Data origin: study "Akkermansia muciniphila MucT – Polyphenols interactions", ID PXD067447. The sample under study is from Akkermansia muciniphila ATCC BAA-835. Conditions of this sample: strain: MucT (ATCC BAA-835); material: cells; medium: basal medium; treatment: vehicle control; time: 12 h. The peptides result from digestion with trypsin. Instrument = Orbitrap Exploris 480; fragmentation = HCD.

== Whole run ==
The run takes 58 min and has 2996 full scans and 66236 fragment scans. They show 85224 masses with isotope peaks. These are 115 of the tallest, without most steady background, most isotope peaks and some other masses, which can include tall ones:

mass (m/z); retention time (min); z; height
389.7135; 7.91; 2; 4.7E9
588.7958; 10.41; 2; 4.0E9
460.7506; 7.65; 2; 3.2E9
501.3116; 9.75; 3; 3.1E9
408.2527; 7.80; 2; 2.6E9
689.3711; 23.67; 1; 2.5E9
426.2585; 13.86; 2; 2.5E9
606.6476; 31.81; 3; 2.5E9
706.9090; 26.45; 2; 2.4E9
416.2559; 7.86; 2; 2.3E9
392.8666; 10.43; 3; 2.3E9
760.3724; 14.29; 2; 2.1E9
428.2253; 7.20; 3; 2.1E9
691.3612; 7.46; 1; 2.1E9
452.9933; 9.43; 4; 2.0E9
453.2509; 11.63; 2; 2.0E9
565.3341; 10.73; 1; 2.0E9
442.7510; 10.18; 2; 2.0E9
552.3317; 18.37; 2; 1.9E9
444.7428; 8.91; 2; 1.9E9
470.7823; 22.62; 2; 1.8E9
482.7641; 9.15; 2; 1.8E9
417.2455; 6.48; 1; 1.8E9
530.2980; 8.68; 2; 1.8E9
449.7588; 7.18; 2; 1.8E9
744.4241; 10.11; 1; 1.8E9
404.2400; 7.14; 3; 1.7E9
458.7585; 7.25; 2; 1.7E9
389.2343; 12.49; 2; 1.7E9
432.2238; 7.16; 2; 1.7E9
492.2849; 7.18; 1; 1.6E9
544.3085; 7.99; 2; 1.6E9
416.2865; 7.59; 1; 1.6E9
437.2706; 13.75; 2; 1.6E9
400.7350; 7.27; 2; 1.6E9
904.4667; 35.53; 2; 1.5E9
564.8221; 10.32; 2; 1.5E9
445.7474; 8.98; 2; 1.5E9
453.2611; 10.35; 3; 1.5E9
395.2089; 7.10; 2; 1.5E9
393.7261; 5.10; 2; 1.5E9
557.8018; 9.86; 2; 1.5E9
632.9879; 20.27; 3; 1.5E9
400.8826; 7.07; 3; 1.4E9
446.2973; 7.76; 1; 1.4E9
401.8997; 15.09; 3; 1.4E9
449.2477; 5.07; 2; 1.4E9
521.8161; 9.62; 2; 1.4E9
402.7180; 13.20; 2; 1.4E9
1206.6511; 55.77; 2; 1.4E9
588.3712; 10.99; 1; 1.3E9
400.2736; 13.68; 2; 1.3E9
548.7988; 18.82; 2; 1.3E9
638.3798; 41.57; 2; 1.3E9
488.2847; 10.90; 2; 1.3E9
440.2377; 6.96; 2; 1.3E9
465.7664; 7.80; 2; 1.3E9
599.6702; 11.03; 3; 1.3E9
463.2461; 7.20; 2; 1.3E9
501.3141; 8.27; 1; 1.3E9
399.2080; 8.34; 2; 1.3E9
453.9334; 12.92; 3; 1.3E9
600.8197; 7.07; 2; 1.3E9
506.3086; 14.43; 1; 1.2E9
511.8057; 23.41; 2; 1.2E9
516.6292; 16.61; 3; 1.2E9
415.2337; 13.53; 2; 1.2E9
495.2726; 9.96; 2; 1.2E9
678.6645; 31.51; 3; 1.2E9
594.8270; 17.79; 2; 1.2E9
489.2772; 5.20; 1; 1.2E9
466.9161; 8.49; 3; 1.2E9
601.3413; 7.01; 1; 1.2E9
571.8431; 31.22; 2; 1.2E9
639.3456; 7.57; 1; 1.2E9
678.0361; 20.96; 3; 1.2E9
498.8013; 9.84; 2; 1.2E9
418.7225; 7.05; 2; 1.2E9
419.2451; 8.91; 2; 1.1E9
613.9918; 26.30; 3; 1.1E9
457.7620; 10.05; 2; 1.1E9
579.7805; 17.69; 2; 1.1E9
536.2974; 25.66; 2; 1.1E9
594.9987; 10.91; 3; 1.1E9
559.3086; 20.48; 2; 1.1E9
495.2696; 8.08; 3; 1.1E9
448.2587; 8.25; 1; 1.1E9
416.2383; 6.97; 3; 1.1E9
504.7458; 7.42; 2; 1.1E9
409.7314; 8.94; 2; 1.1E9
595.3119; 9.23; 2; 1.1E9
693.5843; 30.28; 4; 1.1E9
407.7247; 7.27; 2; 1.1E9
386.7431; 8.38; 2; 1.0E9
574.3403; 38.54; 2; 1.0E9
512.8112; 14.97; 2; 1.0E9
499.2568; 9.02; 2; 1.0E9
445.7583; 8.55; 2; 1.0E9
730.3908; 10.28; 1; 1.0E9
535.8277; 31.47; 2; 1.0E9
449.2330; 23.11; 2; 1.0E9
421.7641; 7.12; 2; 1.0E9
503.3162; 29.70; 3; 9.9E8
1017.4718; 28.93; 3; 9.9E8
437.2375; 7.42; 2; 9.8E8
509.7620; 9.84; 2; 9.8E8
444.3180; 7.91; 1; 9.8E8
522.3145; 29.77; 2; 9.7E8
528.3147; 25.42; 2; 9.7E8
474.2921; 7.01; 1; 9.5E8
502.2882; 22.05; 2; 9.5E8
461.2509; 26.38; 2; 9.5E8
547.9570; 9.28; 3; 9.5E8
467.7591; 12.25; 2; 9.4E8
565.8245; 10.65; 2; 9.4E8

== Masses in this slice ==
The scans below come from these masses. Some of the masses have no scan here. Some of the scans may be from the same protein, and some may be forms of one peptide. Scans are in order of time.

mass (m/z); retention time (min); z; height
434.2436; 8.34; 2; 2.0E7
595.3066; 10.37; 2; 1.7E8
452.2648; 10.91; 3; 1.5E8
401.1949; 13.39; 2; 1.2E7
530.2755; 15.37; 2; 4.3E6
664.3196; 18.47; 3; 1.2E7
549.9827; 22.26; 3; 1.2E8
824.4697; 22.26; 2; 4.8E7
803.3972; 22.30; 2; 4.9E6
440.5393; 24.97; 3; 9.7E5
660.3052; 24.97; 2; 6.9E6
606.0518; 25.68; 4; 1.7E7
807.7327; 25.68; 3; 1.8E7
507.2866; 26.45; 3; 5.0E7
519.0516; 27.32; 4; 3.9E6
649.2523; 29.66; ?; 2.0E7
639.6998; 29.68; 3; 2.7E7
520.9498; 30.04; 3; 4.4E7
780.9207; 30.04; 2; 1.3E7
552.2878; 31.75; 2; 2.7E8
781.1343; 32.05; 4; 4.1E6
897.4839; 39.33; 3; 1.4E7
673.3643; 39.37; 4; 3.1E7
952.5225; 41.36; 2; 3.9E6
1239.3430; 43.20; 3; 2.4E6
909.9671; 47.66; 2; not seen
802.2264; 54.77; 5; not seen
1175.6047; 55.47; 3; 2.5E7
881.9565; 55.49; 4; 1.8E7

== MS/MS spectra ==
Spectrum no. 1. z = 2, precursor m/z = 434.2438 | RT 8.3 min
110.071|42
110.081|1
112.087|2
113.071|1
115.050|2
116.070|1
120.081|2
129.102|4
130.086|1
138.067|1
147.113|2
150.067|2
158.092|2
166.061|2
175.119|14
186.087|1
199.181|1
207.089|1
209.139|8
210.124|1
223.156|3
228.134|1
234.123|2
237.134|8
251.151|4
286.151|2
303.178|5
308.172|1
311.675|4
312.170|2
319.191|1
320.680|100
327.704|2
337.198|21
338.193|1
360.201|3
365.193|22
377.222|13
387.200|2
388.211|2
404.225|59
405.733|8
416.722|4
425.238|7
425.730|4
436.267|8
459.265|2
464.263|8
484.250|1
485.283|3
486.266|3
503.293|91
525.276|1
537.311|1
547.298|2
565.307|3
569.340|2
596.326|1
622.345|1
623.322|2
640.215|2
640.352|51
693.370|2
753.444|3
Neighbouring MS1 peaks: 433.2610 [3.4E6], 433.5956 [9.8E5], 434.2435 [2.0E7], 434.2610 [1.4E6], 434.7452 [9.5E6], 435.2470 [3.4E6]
Possible sequences:
  GGLHVTQR (99%)
From: Putative substrate-binding protein of aliphatic sulfonate ABC transporter (Amuc_0409, B2UND5)
Peak annotations: y1 (175.119); y2 (303.178); y3 (404.225); y4 (503.293); y5 (640.352); y5^2+ (320.680); y6^2+ (377.222); y7^2+ (405.733); b2 (115.050); b3 (228.134); b4 (365.193); b5 (464.263); b6 (565.307); b7 (693.370); y1-NH3 (158.092); y2-NH3 (286.151); y3-NH3 (387.200); y4-H2O (485.283); y4-NH3 (486.266); y5-H2O (622.345); y5-NH3 (623.322); y5-H2O^2+ (311.675); y5-NH3^2+ (312.170); b3-H2O (210.124); b6-H2O (547.298); a4 (337.198); a5 (436.267); a6 (537.311); p-H2O^2+ (425.238); p-NH3^2+ (425.730); int HV-CO (209.139); int LH-CO (223.156); int HV (237.134); int LH (251.151); int GLH (308.172); H immonium (110.071); R-NH3 immonium (112.087)

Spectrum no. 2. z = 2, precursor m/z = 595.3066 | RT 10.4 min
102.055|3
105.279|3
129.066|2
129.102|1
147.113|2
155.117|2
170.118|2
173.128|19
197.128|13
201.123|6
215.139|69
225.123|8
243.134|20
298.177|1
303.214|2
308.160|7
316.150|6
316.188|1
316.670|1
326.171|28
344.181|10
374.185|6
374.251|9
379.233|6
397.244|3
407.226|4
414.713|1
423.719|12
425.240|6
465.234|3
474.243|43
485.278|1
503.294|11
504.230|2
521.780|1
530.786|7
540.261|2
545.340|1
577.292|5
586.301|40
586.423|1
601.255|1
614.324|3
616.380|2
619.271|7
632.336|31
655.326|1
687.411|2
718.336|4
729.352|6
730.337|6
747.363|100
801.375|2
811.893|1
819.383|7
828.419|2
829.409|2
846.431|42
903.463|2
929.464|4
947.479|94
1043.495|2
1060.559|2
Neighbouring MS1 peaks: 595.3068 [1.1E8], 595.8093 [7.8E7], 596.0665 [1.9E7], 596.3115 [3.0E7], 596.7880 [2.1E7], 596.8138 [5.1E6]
Possible sequences:
  EITVDEEARK (99%)
From: Transcription termination/antitermination protein NusA (nusA, B2UQQ4)
Peak annotations: y1 (147.113); y2 (303.214); y3 (374.251); y4 (503.294); y5 (632.336); y5^2+ (316.670); y6 (747.363); y6^2+ (374.185); y7 (846.431); y7^2+ (423.719); y8 (947.479); y8^2+ (474.243); y9 (1060.559); y9^2+ (530.786); b2 (243.134); b3 (344.181); b9 (1043.495); y1-H2O (129.102); y4-H2O (485.278); y5-H2O (614.324); y5-NH3^2+ (308.160); y6-H2O (729.352); y6-NH3 (730.337); y7-H2O (828.419); y7-NH3 (829.409); y7-H2O^2+ (414.713); y8-H2O (929.464); y8-H2O^2+ (465.234); y9-H2O^2+ (521.780); b2-H2O (225.123); b3-H2O (326.171); b4-H2O (425.240); b5-H2O (540.261); a1 (102.055); a2 (215.139); a3 (316.188); p-H2O^2+ (586.301); int TV-CO (173.128); int TV (201.123); int TVD (316.150)

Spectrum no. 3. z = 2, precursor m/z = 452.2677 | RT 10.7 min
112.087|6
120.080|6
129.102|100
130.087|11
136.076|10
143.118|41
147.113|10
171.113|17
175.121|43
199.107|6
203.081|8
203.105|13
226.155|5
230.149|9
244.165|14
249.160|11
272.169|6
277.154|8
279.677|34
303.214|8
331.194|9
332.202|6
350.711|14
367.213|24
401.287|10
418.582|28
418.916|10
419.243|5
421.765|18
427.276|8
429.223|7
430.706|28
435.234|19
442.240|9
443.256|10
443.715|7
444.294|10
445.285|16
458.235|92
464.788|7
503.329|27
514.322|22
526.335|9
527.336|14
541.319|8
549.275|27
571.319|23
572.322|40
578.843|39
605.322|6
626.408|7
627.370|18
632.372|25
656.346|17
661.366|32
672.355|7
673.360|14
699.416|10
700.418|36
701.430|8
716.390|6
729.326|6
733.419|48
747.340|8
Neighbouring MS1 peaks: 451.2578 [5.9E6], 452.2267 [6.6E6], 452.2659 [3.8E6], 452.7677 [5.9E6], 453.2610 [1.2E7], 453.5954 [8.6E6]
Possible sequences:
  GLTESLRK (99%)
From: beta-N-acetylhexosaminidase (Amuc_2109, B2UPP0)
Peak annotations: y1 (147.113); y2 (303.214); y4 (503.329); y5 (632.372); y6 (733.419); y6^2+ (367.213); b2 (171.113); y1-H2O (129.102); y1-NH3 (130.087); y6-NH3 (716.390); a2 (143.118); a3 (244.165); p-H2O^2+ (443.256); R-NH3 immonium (112.087)

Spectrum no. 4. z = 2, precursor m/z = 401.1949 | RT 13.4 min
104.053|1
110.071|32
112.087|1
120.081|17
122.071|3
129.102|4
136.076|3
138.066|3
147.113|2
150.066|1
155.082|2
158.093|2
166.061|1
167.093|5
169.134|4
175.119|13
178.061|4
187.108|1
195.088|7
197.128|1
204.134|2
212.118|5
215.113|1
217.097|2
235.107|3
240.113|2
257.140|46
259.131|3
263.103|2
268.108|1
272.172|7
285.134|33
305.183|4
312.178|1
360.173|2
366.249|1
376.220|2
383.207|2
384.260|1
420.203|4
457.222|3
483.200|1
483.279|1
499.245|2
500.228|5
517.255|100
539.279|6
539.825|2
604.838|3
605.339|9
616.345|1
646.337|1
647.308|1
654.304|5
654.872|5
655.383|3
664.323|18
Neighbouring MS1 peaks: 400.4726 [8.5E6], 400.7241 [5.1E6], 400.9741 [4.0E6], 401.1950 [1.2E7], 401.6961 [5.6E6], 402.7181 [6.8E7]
Possible sequences:
  HFPGMGR (99%)
From: beta-N-acetylhexosaminidase (Amuc_2109, B2UPP0)
Peak annotations: y1 (175.119); y4 (420.203); y5 (517.255); y5^2+ (259.131); y6 (664.323); b2 (285.134); y1-NH3 (158.093); y2-NH3 (215.113); y5-NH3 (500.228); a2 (257.140); int PG (155.082); M immonium (104.053); H immonium (110.071); R-NH3 immonium (112.087); F immonium (120.081)

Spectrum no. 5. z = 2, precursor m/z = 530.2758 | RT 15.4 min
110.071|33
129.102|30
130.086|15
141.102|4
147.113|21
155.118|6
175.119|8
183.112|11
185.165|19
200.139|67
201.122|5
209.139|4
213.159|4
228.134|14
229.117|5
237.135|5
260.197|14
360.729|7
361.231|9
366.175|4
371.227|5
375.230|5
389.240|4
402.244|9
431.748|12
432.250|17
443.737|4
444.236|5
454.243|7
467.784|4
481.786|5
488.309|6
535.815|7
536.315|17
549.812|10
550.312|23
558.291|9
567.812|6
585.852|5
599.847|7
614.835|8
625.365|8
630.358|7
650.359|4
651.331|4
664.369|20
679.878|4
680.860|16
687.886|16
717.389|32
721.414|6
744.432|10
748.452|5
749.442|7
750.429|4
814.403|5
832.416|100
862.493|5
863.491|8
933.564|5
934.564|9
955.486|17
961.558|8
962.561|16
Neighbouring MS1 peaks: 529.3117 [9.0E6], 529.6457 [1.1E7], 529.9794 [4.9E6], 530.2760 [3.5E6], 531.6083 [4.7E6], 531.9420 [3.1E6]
Possible sequences:
  NIDSVEQVR (99%)
From: beta-N-acetylhexosaminidase (Amuc_2109, B2UPP0)
Peak annotations: y1 (175.119); y3 (402.244); y5 (630.358); y6 (717.389); y7 (832.416); b2 (228.134); y7-H2O (814.403); a2 (200.139)

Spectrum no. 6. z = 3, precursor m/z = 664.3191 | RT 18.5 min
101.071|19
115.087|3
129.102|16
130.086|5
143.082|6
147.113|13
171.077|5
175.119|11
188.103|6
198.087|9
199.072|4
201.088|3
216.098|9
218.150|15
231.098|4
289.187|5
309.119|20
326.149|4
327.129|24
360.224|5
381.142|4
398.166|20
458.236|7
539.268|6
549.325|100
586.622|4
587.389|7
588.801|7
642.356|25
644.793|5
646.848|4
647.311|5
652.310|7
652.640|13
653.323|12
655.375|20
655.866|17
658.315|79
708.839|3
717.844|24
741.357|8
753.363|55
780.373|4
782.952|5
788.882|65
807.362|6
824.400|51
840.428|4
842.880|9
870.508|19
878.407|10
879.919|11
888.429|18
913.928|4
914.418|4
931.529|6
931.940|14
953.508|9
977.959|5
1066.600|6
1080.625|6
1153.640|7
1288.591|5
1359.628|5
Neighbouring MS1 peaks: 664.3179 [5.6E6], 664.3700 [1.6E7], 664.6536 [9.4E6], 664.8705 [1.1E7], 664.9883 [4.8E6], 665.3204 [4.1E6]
Possible sequences:
  QSQAAAEEVMRQC(+71.04)QAAAK (70%)
  none of these (30%)
From: Transcription termination/antitermination protein NusA (nusA, B2UQQ4), if the peptide is right
Peak annotations: y1 (147.113); y2 (218.150); y3 (289.187); y4 (360.224); y9^2+ (539.268); y10^2+ (588.801); y11^2+ (653.323); y12^2+ (717.844); y13^2+ (753.363); y14^2+ (788.882); y15^2+ (824.400); y16^2+ (888.429); y17^2+ (931.940); b2 (216.098); b9 (914.418); y1-H2O (129.102); y1-NH3 (130.086); y12-H2O^2+ (708.839); y14-NH3^2+ (780.373); y16-NH3^2+ (879.919); b2-H2O (198.087); b2-NH3 (199.072); b3-H2O (326.149); b3-NH3 (327.129); b4-NH3 (398.166); b14-H2O^2+ (807.362); b15-H2O^2+ (842.880); a1 (101.071); a2 (188.103); p-H2O^3+ (658.315); int AA-CO (115.087); int AA (143.082); int AE (201.088)

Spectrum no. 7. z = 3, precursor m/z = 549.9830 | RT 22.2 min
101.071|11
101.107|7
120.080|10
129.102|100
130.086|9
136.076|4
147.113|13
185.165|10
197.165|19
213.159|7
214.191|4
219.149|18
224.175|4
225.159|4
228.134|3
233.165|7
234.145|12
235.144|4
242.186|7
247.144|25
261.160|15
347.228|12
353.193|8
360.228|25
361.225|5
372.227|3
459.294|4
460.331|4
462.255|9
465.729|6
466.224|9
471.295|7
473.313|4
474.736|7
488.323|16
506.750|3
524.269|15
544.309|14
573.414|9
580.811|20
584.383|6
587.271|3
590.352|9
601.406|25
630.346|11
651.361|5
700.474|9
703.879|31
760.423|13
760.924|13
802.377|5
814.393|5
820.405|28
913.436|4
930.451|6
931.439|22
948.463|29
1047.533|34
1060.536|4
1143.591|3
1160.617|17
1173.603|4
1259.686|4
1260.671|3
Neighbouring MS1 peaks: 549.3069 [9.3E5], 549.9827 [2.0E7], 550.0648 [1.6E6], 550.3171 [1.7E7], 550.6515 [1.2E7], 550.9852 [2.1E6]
Possible sequences:
  KIFVIVQDDKDLSK (99%)
From: Transcription termination/antitermination protein NusA (nusA, B2UQQ4)
Peak annotations: y1 (147.113); y2 (234.145); y3 (347.228); y4 (462.255); y5 (590.352); y6^2+ (353.193); y7 (820.405); y8 (948.463); y8^2+ (474.736); y9 (1047.533); y9^2+ (524.269); y10 (1160.617); y10^2+ (580.811); y11 (1259.686); y11^2+ (630.346); y12^2+ (703.879); y13^2+ (760.423); b2 (242.186); b4 (488.323); b5 (601.406); b6 (700.474); b11^2+ (651.361); y1-H2O (129.102); y1-NH3 (130.086); y8-H2O (930.451); y8-NH3 (931.439); y8-H2O^2+ (465.729); y8-NH3^2+ (466.224); y10-NH3 (1143.591); b2-H2O (224.175); b2-NH3 (225.159); b3-NH3 (372.227); b4-NH3 (471.295); b5-NH3 (584.383); a1 (101.107); a2 (214.191); a4 (460.331); a5 (573.414); p-NH3^3+ (544.309); int VI-CO (185.165); int VI (213.159); int FV-CO (219.149); int VQ (228.134); int IF-CO (233.165); int FV (247.144); int IF (261.160); int IFV (360.228); int FVIV (459.294); int IFVI (473.313); Q immonium (101.071); F immonium (120.080); y13^2+ 13C (760.924)

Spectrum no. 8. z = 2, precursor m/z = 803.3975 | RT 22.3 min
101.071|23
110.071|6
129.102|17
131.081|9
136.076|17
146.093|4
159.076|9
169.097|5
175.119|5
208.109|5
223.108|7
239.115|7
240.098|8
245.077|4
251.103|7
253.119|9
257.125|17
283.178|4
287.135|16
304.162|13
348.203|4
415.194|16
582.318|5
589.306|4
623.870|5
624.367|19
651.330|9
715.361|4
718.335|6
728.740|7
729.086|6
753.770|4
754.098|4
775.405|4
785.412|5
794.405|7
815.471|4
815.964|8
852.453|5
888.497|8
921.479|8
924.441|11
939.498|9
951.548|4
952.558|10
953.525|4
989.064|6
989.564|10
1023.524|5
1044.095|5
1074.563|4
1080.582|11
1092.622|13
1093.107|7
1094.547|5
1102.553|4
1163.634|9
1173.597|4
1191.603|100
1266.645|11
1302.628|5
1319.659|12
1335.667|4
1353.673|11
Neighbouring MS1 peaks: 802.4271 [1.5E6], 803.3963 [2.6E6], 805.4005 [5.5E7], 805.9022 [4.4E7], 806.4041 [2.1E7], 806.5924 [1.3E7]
Possible sequences:
  SAQQPAVRLEGESYA (99%)
From: Carboxynorspermidine/carboxyspermidine decarboxylase (Amuc_1657, B2UM32)
Peak annotations: y2 (253.119); y8 (924.441); y10 (1094.547); y11 (1191.603); y12 (1319.659); b2 (159.076); b3 (287.135); b4 (415.194); b10 (1080.582); b12 (1266.645); b13 (1353.673); y11-H2O (1173.597); y12-NH3 (1302.628); y12-H2O^2+ (651.330); y13-H2O^2+ (715.361); b13-H2O (1335.667); a2 (131.081); int PA (169.097); int SY-CO (223.108); int SY (251.103); int QQ (257.125); Q immonium (101.071); Y immonium (136.076)

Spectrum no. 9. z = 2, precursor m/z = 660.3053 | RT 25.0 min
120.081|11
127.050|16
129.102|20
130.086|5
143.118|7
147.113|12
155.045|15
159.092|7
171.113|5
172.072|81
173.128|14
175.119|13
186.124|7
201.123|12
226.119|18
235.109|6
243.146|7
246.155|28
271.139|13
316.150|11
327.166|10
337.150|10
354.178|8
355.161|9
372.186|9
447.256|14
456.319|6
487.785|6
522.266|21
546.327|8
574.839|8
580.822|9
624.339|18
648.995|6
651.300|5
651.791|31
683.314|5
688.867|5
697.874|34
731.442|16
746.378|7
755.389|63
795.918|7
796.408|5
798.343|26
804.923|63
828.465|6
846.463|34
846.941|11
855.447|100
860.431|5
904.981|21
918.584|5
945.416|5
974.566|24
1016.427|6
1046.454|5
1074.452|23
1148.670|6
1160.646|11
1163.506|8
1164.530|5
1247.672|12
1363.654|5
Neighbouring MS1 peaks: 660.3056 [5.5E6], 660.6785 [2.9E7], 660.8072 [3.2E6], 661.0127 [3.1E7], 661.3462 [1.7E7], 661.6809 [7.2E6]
Possible sequences:
  RFSYEDFEAR (99%)
From: Carboxynorspermidine/carboxyspermidine decarboxylase (Amuc_1657, B2UM32)
Peak annotations: y1 (175.119); y2 (246.155); y4 (522.266); y8 (1016.427); y9 (1163.506); b5 (683.314); b6 (798.343); b7 (945.416); b8 (1074.452); a8 (1046.454); p-H2O^2+ (651.300); p-NH3^2+ (651.791); F immonium (120.081)
Apparently also in the isolation window: GNVTVDFSWKDGKVSNVK [z=3] - y1 (147.113); b2 (172.072); b3 (271.139); b4 (372.186); y4 (447.256); y5 (546.327); y7 (731.442); y8 (846.463); y9 (974.566); y10 (1160.646); y11 (1247.672)

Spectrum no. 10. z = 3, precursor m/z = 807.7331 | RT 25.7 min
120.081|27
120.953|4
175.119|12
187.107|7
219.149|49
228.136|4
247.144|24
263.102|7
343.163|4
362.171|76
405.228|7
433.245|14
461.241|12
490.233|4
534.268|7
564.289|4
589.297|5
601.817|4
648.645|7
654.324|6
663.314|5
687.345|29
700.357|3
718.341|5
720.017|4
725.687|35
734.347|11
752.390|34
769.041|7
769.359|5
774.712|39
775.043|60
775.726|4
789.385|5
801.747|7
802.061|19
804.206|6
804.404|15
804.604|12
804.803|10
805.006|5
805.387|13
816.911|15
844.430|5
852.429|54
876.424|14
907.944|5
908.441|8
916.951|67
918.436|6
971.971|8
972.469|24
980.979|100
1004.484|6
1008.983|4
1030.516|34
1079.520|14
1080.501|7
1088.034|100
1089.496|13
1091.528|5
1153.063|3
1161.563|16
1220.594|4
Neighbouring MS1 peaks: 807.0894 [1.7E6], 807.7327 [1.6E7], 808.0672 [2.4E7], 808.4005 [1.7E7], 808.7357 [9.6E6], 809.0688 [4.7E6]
Possible sequences:
  VFDVQEAEKRQSQAAAEEVMR (99%)
From: Transcription termination/antitermination protein NusA (nusA, B2UQQ4)
Peak annotations: y1 (175.119); y3 (405.228); y4 (534.268); y5 (663.314); y6 (734.347); y7 (805.387); y8 (876.424); y9 (1004.484); y13^2+ (752.390); y14^2+ (816.911); y15^2+ (852.429); y16^2+ (916.951); y17^2+ (980.979); y18^2+ (1030.516); y18^3+ (687.345); y19^2+ (1088.034); y19^3+ (725.687); y20^2+ (1161.563); y20^3+ (774.712); b2 (247.144); b3 (362.171); b4 (461.241); b5 (589.297); b6 (718.341); b7 (789.385); b10^2+ (601.817); b15^2+ (844.430); b18^2+ (1008.983); y16-H2O^2+ (907.944); y16-NH3^2+ (908.441); y17-H2O^2+ (971.971); y17-NH3^2+ (972.469); y19-NH3^2+ (1079.520); b12-H2O^2+ (700.357); a2 (219.149); a4 (433.245); p-NH3^3+ (802.061); int VQ (228.136); int FD (263.102); int DVQ (343.163); int FDVQ (490.233); F immonium (120.081); y20^3+ 13C (775.043)

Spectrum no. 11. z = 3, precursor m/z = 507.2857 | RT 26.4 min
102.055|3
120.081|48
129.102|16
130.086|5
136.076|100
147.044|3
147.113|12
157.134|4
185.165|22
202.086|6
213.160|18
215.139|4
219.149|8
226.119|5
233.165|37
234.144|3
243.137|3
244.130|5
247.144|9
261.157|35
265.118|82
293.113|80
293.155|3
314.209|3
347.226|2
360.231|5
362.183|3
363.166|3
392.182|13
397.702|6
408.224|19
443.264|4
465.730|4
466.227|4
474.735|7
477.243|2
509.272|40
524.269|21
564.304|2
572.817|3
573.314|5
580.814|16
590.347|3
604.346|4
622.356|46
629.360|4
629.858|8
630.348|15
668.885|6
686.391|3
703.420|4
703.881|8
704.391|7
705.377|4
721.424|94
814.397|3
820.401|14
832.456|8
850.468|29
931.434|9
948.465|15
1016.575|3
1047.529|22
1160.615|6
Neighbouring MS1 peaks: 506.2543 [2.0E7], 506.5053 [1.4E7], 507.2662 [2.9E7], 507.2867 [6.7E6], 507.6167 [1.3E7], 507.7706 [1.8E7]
Against scan 7, this peptide measures about 128.09 Da lighter. The peaks in common include scan 7's y8, y8^2+, y9, y9^2+, y10, y10^2+, y11^2+ and y12^2+. Moved by the same mass: that scan's b4 to 360.231 (b3 here).
Possible sequences:
  IFVIVQDDKDLSK (99%)
From: Transcription termination/antitermination protein NusA (nusA, B2UQQ4)
Peak annotations: y1 (147.113); y2 (234.144); y3 (347.226); y5 (590.347); y6 (705.377); y7 (820.401); y8 (948.465); y8^2+ (474.735); y9 (1047.529); y9^2+ (524.269); y10 (1160.615); y10^2+ (580.814); y11^2+ (630.348); y12^2+ (703.881); b2 (261.157); b3 (360.231); y1-H2O (129.102); y1-NH3 (130.086); y5-NH3 (573.314); y8-NH3 (931.434); y8-H2O^2+ (465.730); y8-NH3^2+ (466.227); a2 (233.165); F immonium (120.081)
Apparently also in the isolation window: YEVLTFNK [z=2] - b2 (293.113); b3 (392.182); y3 (408.224); y4 (509.272); y5 (622.356); y6 (721.424); y7 (850.468)

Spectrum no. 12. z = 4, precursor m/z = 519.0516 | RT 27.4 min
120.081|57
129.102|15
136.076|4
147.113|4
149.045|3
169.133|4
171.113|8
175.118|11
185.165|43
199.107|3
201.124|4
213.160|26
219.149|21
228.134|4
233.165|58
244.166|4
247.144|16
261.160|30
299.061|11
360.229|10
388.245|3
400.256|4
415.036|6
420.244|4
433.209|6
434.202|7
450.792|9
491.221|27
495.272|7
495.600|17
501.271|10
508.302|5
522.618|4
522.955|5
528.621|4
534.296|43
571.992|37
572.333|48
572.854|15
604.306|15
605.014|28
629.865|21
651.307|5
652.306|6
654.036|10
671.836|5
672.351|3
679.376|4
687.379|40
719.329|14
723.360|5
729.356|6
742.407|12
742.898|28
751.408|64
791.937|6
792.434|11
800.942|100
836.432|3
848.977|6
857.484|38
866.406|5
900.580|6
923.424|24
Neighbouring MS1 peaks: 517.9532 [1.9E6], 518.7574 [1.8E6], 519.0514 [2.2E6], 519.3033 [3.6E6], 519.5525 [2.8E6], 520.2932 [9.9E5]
Against scan 11, the neutral mass is about 553.34 Da heavier. The peaks in common include that scan's b2 and b3. Shifted by that mass, divided by the ion's charge: that scan's y3 to 900.580 (y8 here), y9^2+ to 800.942 (y14^2+ here), y10^2+ to 857.484 (y15^2+ here).
Possible sequences:
  IFVIVQDDKDLSKAIGRR (99%)
From: Transcription termination/antitermination protein NusA (nusA, B2UQQ4)
Peak annotations: y1 (175.118); y3 (388.245); y8 (900.580); y8^2+ (450.792); y9^2+ (508.302); y11^2+ (629.865); y11^3+ (420.244); y14^2+ (800.942); y14^3+ (534.296); y15^2+ (857.484); y15^3+ (571.992); y16^3+ (605.014); y17^3+ (654.036); b2 (261.160); b3 (360.229); b12^2+ (687.379); b13^2+ (751.408); y14-H2O^2+ (791.937); y14-NH3^2+ (792.434); y15-NH3^2+ (848.977); b13-H2O^2+ (742.407); b13-NH3^2+ (742.898); a2 (233.165); int VI-CO (185.165); int LS (201.124); int VI (213.160); int FV-CO (219.149); int VQ (228.134); int FV (247.144); int LSKA (400.256); F immonium (120.081)
Apparently also in the isolation window: IGFDLGGSDR [z=2] - b2 (171.113); b4 (433.209); y4 (434.202); y5 (491.221); y6 (604.306); y7 (719.329); y8 (866.406); y9 (923.424)

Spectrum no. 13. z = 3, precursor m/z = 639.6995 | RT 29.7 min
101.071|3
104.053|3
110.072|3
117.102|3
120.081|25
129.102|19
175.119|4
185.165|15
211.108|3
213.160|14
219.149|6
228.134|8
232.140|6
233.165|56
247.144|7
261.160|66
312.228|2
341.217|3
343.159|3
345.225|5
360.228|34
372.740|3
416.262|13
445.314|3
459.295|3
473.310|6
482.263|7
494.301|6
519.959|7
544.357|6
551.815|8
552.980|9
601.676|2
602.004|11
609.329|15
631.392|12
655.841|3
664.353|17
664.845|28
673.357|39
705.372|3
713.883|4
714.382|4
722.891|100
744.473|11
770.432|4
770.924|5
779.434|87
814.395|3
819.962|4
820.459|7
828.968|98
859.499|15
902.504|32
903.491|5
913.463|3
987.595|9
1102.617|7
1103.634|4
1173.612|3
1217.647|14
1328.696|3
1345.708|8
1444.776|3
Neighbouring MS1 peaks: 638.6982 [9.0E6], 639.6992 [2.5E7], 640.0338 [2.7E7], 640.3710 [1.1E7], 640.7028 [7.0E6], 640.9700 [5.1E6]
Relative to scan 12, this peptide measures about 156.10 Da lighter. Shared peaks include that scan's b2, b3 and y1. Shifted by that mass, divided by the ion's charge: that scan's y3 to 232.140 (y2 here), y8 to 744.473 (y7 here), y8^2+ to 372.740 (y7^2+ here), y11^2+ to 551.815 (y10^2+ here), y14^2+ to 722.891 (y13^2+ here).
Possible sequences:
  IFVIVQDDKDLSKAIGR (99%)
From: Transcription termination/antitermination protein NusA (nusA, B2UQQ4)
Peak annotations: y1 (175.119); y2 (232.140); y3 (345.225); y4 (416.262); y5 (544.357); y6 (631.392); y7 (744.473); y7^2+ (372.740); y8 (859.499); y9 (987.595); y9^2+ (494.301); y10 (1102.617); y10^2+ (551.815); y11 (1217.647); y11^2+ (609.329); y12 (1345.708); y12^2+ (673.357); y13 (1444.776); y13^2+ (722.891); y14^2+ (779.434); y14^3+ (519.959); y15^2+ (828.968); y15^3+ (552.980); y16^2+ (902.504); y16^3+ (602.004); b2 (261.160); b3 (360.228); b4 (473.310); b10 (1173.612); y12-H2O^2+ (664.353); y12-NH3^2+ (664.845); y13-H2O^2+ (713.883); y13-NH3^2+ (714.382); y14-H2O^2+ (770.432); y14-NH3^2+ (770.924); y15-H2O^2+ (819.962); y15-NH3^2+ (820.459); b8-NH3 (913.463); a2 (233.165); a4 (445.314); int VI-CO (185.165); int VI (213.160); int FV-CO (219.149); int VQ (228.134); int FV (247.144); int VIV (312.228); int IVQ (341.217); int VQD (343.159); int FVIV (459.295); Q immonium (101.071); F immonium (120.081)

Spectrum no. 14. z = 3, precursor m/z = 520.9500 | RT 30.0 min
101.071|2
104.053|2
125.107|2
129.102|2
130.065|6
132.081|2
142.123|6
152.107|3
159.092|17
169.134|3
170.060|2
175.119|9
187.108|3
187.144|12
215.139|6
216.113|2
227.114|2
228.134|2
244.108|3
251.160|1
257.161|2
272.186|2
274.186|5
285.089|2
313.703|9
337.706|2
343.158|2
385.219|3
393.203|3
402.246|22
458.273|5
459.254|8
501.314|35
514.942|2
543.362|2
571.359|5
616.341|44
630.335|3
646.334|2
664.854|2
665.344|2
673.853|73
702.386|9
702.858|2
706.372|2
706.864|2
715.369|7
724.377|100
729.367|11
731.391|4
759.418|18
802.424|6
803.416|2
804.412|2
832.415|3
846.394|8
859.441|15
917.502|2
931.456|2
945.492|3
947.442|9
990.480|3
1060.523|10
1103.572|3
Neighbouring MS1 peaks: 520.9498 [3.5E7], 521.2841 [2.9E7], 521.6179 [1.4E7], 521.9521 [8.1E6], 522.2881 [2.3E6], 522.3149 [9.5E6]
Possible sequences:
  LTSRLMGWDVQVR (99%)
From: Transcription termination/antitermination protein NusA (nusA, B2UQQ4)
Peak annotations: y1 (175.119); y2 (274.186); y3 (402.246); y4 (501.314); y4^2+ (251.160); y5 (616.341); y6 (802.424); y7 (859.441); y8 (990.480); y9 (1103.572); y10^2+ (630.335); y11^2+ (673.853); y12^2+ (724.377); b2 (215.139); b4 (458.273); b5 (571.359); b7 (759.418); b8 (945.492); b9 (1060.523); y2-NH3 (257.161); y3-NH3 (385.219); y6-NH3^2+ (393.203); y11-H2O^2+ (664.854); y11-NH3^2+ (665.344); y12-H2O^2+ (715.369); a2 (187.144); a5 (543.362); a8 (917.502); p-H2O^3+ (514.942); int GW-CO (216.113); int VQ (228.134); int GW (244.108); int DVQ (343.158); Q immonium (101.071); M immonium (104.053); W immonium (159.092)

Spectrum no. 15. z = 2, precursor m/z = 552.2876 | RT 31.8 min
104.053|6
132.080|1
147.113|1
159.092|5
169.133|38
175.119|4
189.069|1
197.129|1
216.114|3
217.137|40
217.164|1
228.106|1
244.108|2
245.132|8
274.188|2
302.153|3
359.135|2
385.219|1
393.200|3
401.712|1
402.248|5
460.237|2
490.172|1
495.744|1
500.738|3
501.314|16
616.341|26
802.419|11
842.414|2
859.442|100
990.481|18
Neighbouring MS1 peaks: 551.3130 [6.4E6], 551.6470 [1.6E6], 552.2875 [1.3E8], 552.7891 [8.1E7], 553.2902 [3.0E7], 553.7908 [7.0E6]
Compared with scan 14, this peptide measures about 457.27 Da lighter. Shared peaks include that scan's y1, y2, y3, y4, y5, y6, y7 and y8. Moved by the same mass, divided by the ion's charge: scan 14's b7 to 302.153 (b3 here), y10^2+ to 401.712 (y6^2+ here), y12^2+ to 495.744 (y8^2+ here).
Possible sequences:
  LMGWDVQVR (99%)
From: Transcription termination/antitermination protein NusA (nusA, B2UQQ4)
Peak annotations: y1 (175.119); y2 (274.188); y3 (402.248); y4 (501.314); y5 (616.341); y6 (802.419); y6^2+ (401.712); y7 (859.442); y8 (990.481); y8^2+ (495.744); b2 (245.132); b3 (302.153); y3-NH3 (385.219); y6-NH3^2+ (393.200); y7-NH3 (842.414); a2 (217.137); int MG (189.069); int GW-CO (216.114); int GW (244.108); int GWD (359.135); int MGWD (490.172); M immonium (104.053); W immonium (159.092)

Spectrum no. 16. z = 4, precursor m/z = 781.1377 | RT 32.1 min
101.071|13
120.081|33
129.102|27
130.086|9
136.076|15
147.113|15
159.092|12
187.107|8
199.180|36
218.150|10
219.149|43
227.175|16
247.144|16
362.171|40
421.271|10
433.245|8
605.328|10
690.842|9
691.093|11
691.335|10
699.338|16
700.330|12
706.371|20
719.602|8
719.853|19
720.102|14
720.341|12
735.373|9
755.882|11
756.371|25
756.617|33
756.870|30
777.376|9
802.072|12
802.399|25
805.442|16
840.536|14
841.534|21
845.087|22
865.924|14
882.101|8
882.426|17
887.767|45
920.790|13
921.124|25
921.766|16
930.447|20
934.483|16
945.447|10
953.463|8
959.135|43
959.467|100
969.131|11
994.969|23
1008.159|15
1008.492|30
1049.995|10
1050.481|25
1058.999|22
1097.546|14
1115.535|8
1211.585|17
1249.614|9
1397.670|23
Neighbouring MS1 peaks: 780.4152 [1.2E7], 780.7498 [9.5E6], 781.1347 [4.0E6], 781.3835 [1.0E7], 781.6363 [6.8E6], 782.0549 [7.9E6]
Relative to scan 10, this peptide measures about 700.34 Da heavier. Shared peaks include scan 10's b2 and b3. Shifted by that mass, divided by the ion's charge: scan 10's y18^3+ to 920.790 (y25^3+ here), y19^3+ to 959.135 (y26^3+ here), y20^3+ to 1008.159 (y27^3+ here).
Possible sequences:
  VFDVQEAEKRQSQAAAEEVMRQCQAAAK (90%)
From: Transcription termination/antitermination protein NusA (nusA, B2UQQ4)
Peak annotations: y1 (147.113); y2 (218.150); y20^3+ (735.373); y22^3+ (802.072); y23^3+ (845.087); y24^3+ (887.767); y25^3+ (920.790); y25^4+ (690.842); y26^3+ (959.135); y26^4+ (719.602); y27^3+ (1008.159); y27^4+ (756.371); b2 (247.144); b3 (362.171); y1-H2O (129.102); y1-NH3 (130.086); b6-H2O (700.330); b19-NH3^2+ (1049.995); b20-NH3^2+ (1115.535); a2 (219.149); Q immonium (101.071); F immonium (120.081); y25^4+ 13C (691.093); y26^4+ 13C (719.853); y26^4+ 13C2 (720.102); y27^4+ 13C (756.617); y27^4+ 13C2 (756.870); y22^3+ 13C (802.399); y25^3+ 13C (921.124); y26^3+ 13C (959.467); y27^3+ 13C (1008.492)
Apparently also in the isolation window: ILQEEGYIWNYEVTGEGSKK [z=3] - b2 (227.175); y6 (605.328); y7 (706.371); y8 (805.442); y9 (934.483); y10 (1097.546); y11 (1211.585); y12 (1397.670)

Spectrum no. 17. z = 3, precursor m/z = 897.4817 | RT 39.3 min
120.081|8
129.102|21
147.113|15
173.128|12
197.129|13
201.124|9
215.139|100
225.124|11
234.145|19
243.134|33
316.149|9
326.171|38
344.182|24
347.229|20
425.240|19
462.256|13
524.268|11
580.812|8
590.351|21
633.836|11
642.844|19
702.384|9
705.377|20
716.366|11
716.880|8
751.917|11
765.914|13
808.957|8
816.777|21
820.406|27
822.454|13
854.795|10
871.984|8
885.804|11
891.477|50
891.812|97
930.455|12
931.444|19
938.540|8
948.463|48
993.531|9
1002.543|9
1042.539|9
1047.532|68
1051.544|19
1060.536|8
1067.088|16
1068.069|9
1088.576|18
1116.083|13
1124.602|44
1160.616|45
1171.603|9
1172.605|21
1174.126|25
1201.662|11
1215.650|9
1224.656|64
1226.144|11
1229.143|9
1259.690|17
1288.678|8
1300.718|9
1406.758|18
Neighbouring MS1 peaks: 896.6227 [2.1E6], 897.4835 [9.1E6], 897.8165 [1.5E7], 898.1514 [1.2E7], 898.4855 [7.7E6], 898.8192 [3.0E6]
Relative to scan 7, this peptide measures about 1042.50 Da heavier. Recurring here: scan 7's y5, y7, y8, y9, y9^2+, y10, y10^2+ and y11. Shifted by that mass, divided by the ion's charge: scan 7's b11^2+ to 1172.605 (b20^2+ here).
Possible sequences:
  EITVDEEARKIFVIVQDDKDLSK (99%)
From: Transcription termination/antitermination protein NusA (nusA, B2UQQ4)
Peak annotations: y1 (147.113); y2 (234.145); y3 (347.229); y4 (462.256); y5 (590.351); y6 (705.377); y7 (820.406); y8 (948.463); y9 (1047.532); y9^2+ (524.268); y10 (1160.616); y10^2+ (580.812); y11 (1259.690); y12 (1406.758); y18^2+ (1067.088); y19^2+ (1124.602); y20^2+ (1174.126); y21^2+ (1224.656); y21^3+ (816.777); b2 (243.134); b3 (344.182); b10 (1171.603); b11^2+ (642.844); b13^2+ (765.914); b14^2+ (822.454); b15^2+ (871.984); b17^2+ (993.531); b20^2+ (1172.605); b21^2+ (1229.143); y1-H2O (129.102); y8-H2O (930.455); y8-NH3 (931.444); y19-NH3^2+ (1116.083); y21-H2O^2+ (1215.650); b2-H2O (225.124); b3-H2O (326.171); b4-H2O (425.240); b11-H2O^2+ (633.836); b18-NH3^2+ (1042.539); a2 (215.139); p-H2O^3+ (891.477); p-NH3^3+ (891.812); int TV-CO (173.128); int TV (201.124); int TVD (316.149); F immonium (120.081)

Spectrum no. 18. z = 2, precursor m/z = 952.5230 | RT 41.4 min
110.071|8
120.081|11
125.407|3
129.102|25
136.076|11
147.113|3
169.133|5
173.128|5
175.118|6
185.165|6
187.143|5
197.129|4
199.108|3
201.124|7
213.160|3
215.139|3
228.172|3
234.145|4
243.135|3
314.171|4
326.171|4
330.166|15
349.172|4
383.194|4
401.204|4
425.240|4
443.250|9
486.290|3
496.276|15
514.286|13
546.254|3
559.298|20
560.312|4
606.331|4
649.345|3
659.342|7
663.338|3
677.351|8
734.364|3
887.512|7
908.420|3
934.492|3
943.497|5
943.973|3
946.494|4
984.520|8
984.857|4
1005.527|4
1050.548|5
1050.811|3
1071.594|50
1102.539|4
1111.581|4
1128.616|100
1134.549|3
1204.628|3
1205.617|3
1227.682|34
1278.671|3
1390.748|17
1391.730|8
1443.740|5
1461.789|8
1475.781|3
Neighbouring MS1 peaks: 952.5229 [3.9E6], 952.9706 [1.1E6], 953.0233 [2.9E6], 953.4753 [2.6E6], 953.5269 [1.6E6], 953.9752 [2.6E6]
Possible sequences:
  SIELAYVGPSPAINAFVR (99%)
From: Putative substrate-binding protein of aliphatic sulfonate ABC transporter (Amuc_0409, B2UND5)
Peak annotations: y1 (175.118); y5 (606.331); y8 (887.512); y10 (1071.594); y11 (1128.616); y12 (1227.682); y13 (1390.748); y14 (1461.789); b2 (201.124); b3 (330.166); b4 (443.250); b5 (514.286); b6 (677.351); y11-NH3 (1111.581); b4-H2O (425.240); b5-H2O (496.276); b6-H2O (659.342); a2 (173.128); a5 (486.290); int IE-CO (215.139); int IE (243.135); int ELA (314.171); F immonium (120.081); Y immonium (136.076)

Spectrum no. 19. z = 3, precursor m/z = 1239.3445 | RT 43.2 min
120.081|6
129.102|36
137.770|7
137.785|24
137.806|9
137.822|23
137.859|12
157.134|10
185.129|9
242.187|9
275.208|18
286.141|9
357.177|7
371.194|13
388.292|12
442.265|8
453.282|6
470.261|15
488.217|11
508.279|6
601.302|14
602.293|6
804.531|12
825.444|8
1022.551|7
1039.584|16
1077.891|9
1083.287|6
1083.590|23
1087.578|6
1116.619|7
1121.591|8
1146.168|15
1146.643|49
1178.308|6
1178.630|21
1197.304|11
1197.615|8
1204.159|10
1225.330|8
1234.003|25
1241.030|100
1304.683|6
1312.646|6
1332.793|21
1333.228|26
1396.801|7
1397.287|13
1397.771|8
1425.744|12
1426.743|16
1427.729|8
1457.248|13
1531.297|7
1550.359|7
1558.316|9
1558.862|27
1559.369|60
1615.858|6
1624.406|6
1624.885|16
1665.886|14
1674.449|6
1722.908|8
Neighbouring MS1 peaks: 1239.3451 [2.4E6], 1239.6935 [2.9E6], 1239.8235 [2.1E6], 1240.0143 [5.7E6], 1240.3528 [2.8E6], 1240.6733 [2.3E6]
Possible sequences: none found
Seems to contain ions of: AIGEVMPNLKGSLNGASFRVPTPTGSLTDFVAVLKK [z=3] - b2 (185.129); y2 (275.208); b4 (371.194); y3 (388.292); b5 (470.261); b6 (601.302); y7 (804.531)

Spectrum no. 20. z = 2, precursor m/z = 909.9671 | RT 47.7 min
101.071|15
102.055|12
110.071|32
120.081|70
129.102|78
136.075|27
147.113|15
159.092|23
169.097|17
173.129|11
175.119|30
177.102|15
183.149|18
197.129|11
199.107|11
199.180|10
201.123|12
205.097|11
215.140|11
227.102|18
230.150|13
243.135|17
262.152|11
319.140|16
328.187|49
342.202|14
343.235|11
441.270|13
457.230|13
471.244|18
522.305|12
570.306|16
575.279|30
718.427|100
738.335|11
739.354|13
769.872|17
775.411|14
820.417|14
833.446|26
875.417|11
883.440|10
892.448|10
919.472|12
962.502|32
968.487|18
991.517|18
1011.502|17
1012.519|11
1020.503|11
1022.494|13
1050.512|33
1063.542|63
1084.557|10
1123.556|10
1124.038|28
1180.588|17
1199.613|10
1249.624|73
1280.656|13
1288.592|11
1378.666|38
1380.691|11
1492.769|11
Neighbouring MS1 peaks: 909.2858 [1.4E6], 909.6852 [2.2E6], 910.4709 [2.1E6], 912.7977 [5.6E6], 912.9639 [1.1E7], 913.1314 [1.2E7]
Possible sequences:
  VDILEWTEDPVTFVR (99%)
From: Transcription termination/antitermination protein NusA (nusA, B2UQQ4)
Peak annotations: y1 (175.119); y4 (522.305); y6 (718.427); y7 (833.446); y8 (962.502); y9 (1063.542); y10 (1249.624); y11 (1378.666); b3 (328.187); b4 (441.270); b5 (570.306); b8-H2O (968.487); int VT-CO (173.129); int PV (197.129); int VT (201.123); int LE-CO (215.140); int LE (243.135); int DIL (342.202); int DILE (471.244); E immonium (102.055); F immonium (120.081); W immonium (159.092)

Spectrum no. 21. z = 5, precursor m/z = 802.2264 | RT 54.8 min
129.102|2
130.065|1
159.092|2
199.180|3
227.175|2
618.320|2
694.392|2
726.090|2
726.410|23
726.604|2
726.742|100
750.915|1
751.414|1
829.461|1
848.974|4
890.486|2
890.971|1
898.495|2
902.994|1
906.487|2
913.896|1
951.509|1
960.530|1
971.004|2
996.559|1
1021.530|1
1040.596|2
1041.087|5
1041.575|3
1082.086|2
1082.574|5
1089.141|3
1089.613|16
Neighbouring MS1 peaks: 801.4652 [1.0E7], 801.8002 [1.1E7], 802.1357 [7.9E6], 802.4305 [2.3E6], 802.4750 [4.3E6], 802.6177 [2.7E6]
Possible sequences:
  NIVRELNNEKVDILEWTEDPVTFVREALSPVEPR (60%)
  none of these (40%)
From: Transcription termination/antitermination protein NusA (nusA, B2UQQ4), if the peptide is right
Peak annotations: y13^2+ (750.915); y15^2+ (848.974); y16^2+ (906.487); y17^2+ (971.004); y18^2+ (1021.530); b9 (1082.574); b15^2+ (890.486); W immonium (159.092); y13^2+ 13C (751.414)

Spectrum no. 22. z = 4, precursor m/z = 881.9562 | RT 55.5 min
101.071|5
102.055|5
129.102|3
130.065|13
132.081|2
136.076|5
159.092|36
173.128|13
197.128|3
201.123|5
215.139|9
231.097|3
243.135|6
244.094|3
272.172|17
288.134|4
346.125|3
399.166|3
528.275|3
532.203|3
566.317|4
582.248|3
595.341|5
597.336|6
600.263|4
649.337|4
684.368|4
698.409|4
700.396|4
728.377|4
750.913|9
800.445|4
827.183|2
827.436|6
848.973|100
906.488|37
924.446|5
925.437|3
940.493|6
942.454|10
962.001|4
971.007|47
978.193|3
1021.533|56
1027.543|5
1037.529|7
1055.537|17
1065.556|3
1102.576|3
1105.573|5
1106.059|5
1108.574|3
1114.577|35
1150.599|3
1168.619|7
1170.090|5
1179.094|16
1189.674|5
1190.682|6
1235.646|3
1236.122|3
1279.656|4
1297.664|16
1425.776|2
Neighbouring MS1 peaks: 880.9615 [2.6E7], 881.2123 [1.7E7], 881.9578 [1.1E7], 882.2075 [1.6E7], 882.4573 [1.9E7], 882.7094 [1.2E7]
Possible sequences:
  ELNNEKVDILEWTEDPVTFVREALSPVEPR (99%)
From: Transcription termination/antitermination protein NusA (nusA, B2UQQ4)
Peak annotations: y2 (272.172); y5 (597.336); y6 (684.368); y12^2+ (700.396); y13^2+ (750.913); y14^2+ (800.445); y15^2+ (848.973); y15^3+ (566.317); y16^2+ (906.488); y17^2+ (971.007); y18^2+ (1021.533); y19^2+ (1114.577); y20^2+ (1179.094); y21^2+ (1235.646); b2 (243.135); b5 (600.263); b8 (942.454); b9 (1055.537); b9^2+ (528.275); b10 (1168.619); b11 (1297.664); b11^2+ (649.337); y17-H2O^2+ (962.001); y19-H2O^2+ (1105.573); y19-NH3^2+ (1106.059); y20-H2O^2+ (1170.090); b5-H2O (582.248); b8-H2O (924.446); b9-H2O (1037.529); b11-H2O (1279.656); a1 (102.055); a2 (215.139); a9 (1027.543); int VT-CO (173.128); int PV (197.128); int VT (201.123); int TE (231.097); int NE (244.094); int WT (288.134); int TED (346.125); int WTED (532.203); W immonium (159.092)

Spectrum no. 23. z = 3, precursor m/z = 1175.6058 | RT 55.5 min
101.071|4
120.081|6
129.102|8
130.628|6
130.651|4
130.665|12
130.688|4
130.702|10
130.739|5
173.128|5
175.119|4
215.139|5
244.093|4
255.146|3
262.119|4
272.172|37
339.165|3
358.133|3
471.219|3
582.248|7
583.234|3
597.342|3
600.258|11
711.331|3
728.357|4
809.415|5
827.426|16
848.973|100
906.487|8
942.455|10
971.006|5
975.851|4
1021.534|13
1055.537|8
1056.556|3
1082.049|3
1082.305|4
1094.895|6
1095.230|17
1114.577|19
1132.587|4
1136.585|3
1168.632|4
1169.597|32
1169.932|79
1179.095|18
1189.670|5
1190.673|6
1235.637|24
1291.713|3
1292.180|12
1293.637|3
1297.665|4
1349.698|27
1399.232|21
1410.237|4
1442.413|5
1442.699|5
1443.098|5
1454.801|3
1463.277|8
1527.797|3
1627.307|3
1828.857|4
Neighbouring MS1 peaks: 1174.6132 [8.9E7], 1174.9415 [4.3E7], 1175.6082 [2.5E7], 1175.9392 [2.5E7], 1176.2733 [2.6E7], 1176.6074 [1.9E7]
The same neutral mass as scan 22, in a different charge state and at about the same time. The peaks in common include scan 22's y5, y15^2+, y16^2+, y17^2+, y18^2+, y19^2+, y20^2+ and y21^2+.
Possible sequences:
  ELNNEKVDILEWTEDPVTFVREALSPVEPR (99%)
From: Transcription termination/antitermination protein NusA (nusA, B2UQQ4)
Peak annotations: y1 (175.119); y2 (272.172); y5 (597.342); y15^2+ (848.973); y16^2+ (906.487); y17^2+ (971.006); y18^2+ (1021.534); y19^2+ (1114.577); y20^2+ (1179.095); y21^2+ (1235.637); y22^2+ (1292.180); y23^2+ (1349.698); y24^2+ (1399.232); y25^2+ (1463.277); y26^2+ (1527.797); y28^3+ (1094.895); y29^3+ (1132.587); b4 (471.219); b5 (600.258); b6 (728.357); b7 (827.426); b8 (942.455); b9 (1055.537); b10 (1168.632); b11 (1297.665); b15 (1828.857); b28^2+ (1627.307); y2-NH3 (255.146); b3-H2O (339.165); b5-H2O (582.248); b5-NH3 (583.234); b6-NH3 (711.331); b7-H2O (809.415); a2 (215.139); p-H2O^3+ (1169.597); p-NH3^3+ (1169.932); int NE (244.093); int NNE (358.133); F immonium (120.081); y28^3+ 13C (1095.230)

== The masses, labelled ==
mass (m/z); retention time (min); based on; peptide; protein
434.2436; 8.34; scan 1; GGLHVTQR; Putative substrate-binding protein of aliphatic sulfonate ABC transporter (B2UND5)
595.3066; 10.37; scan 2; EITVDEEARK; nusA
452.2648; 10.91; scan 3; GLTESLRK; beta-N-acetylhexosaminidase (B2UPP0)
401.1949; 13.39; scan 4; HFPGMGR; beta-N-acetylhexosaminidase (B2UPP0)
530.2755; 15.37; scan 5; NIDSVEQVR; beta-N-acetylhexosaminidase (B2UPP0)
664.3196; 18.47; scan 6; QSQAAAEEVMRQC(+71.04)QAAAK (uncertain); nusA, if the peptide is right
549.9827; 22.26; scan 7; KIFVIVQDDKDLSK; nusA
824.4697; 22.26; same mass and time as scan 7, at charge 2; KIFVIVQDDKDLSK; nusA
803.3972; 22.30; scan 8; SAQQPAVRLEGESYA; Carboxynorspermidine/carboxyspermidine decarboxylase (B2UM32)
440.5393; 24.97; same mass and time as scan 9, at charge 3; RFSYEDFEAR; Carboxynorspermidine/carboxyspermidine decarboxylase (B2UM32)
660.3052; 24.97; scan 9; RFSYEDFEAR; Carboxynorspermidine/carboxyspermidine decarboxylase (B2UM32)
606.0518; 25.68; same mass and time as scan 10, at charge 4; VFDVQEAEKRQSQAAAEEVMR; nusA
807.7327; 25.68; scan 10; VFDVQEAEKRQSQAAAEEVMR; nusA
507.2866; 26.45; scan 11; IFVIVQDDKDLSK; nusA
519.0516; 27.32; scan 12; IFVIVQDDKDLSKAIGRR; nusA
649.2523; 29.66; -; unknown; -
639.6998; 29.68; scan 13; IFVIVQDDKDLSKAIGR; nusA
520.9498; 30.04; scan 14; LTSRLMGWDVQVR; nusA
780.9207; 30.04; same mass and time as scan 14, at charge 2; LTSRLMGWDVQVR; nusA
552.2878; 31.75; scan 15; LMGWDVQVR; nusA
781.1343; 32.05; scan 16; VFDVQEAEKRQSQAAAEEVMRQCQAAAK; nusA
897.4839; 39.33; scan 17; EITVDEEARKIFVIVQDDKDLSK; nusA
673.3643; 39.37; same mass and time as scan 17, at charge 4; EITVDEEARKIFVIVQDDKDLSK; nusA
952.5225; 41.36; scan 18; SIELAYVGPSPAINAFVR; Putative substrate-binding protein of aliphatic sulfonate ABC transporter (B2UND5)
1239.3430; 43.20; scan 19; unknown; -
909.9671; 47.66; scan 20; VDILEWTEDPVTFVR; nusA
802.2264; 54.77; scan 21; NIVRELNNEKVDILEWTEDPVTFVREALSPVEPR (uncertain); nusA, if the peptide is right
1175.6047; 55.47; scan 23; ELNNEKVDILEWTEDPVTFVREALSPVEPR; nusA
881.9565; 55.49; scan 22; ELNNEKVDILEWTEDPVTFVREALSPVEPR; nusA

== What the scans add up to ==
- Scans 1 and 18: 2 peptides of Putative substrate-binding protein of aliphatic sulfonate ABC transporter (Amuc_0409, B2UND5). These scans cover residues 95-112 and 170-177 of its 348 residues.
- Scans 2, 7, 10, 11, 12, 13, 14, 15, 16, 17, 20, 22 and 23: 12 peptides of Transcription termination/antitermination protein NusA (nusA, B2UQQ4). These scans cover residues 269-326 and 332-372 of its 431 residues. Scans 6 and 21 may belong here too.
- Scans 3, 4 and 5: 3 peptides of beta-N-acetylhexosaminidase (Amuc_2109, B2UPP0). These scans cover residues 35-51 and 163-169 of its 353 residues.
- Scans 8 and 9: 2 peptides of Carboxynorspermidine/carboxyspermidine decarboxylase (Amuc_1657, B2UM32). These scans cover residues 297-311 and 389-398 of its 400 residues.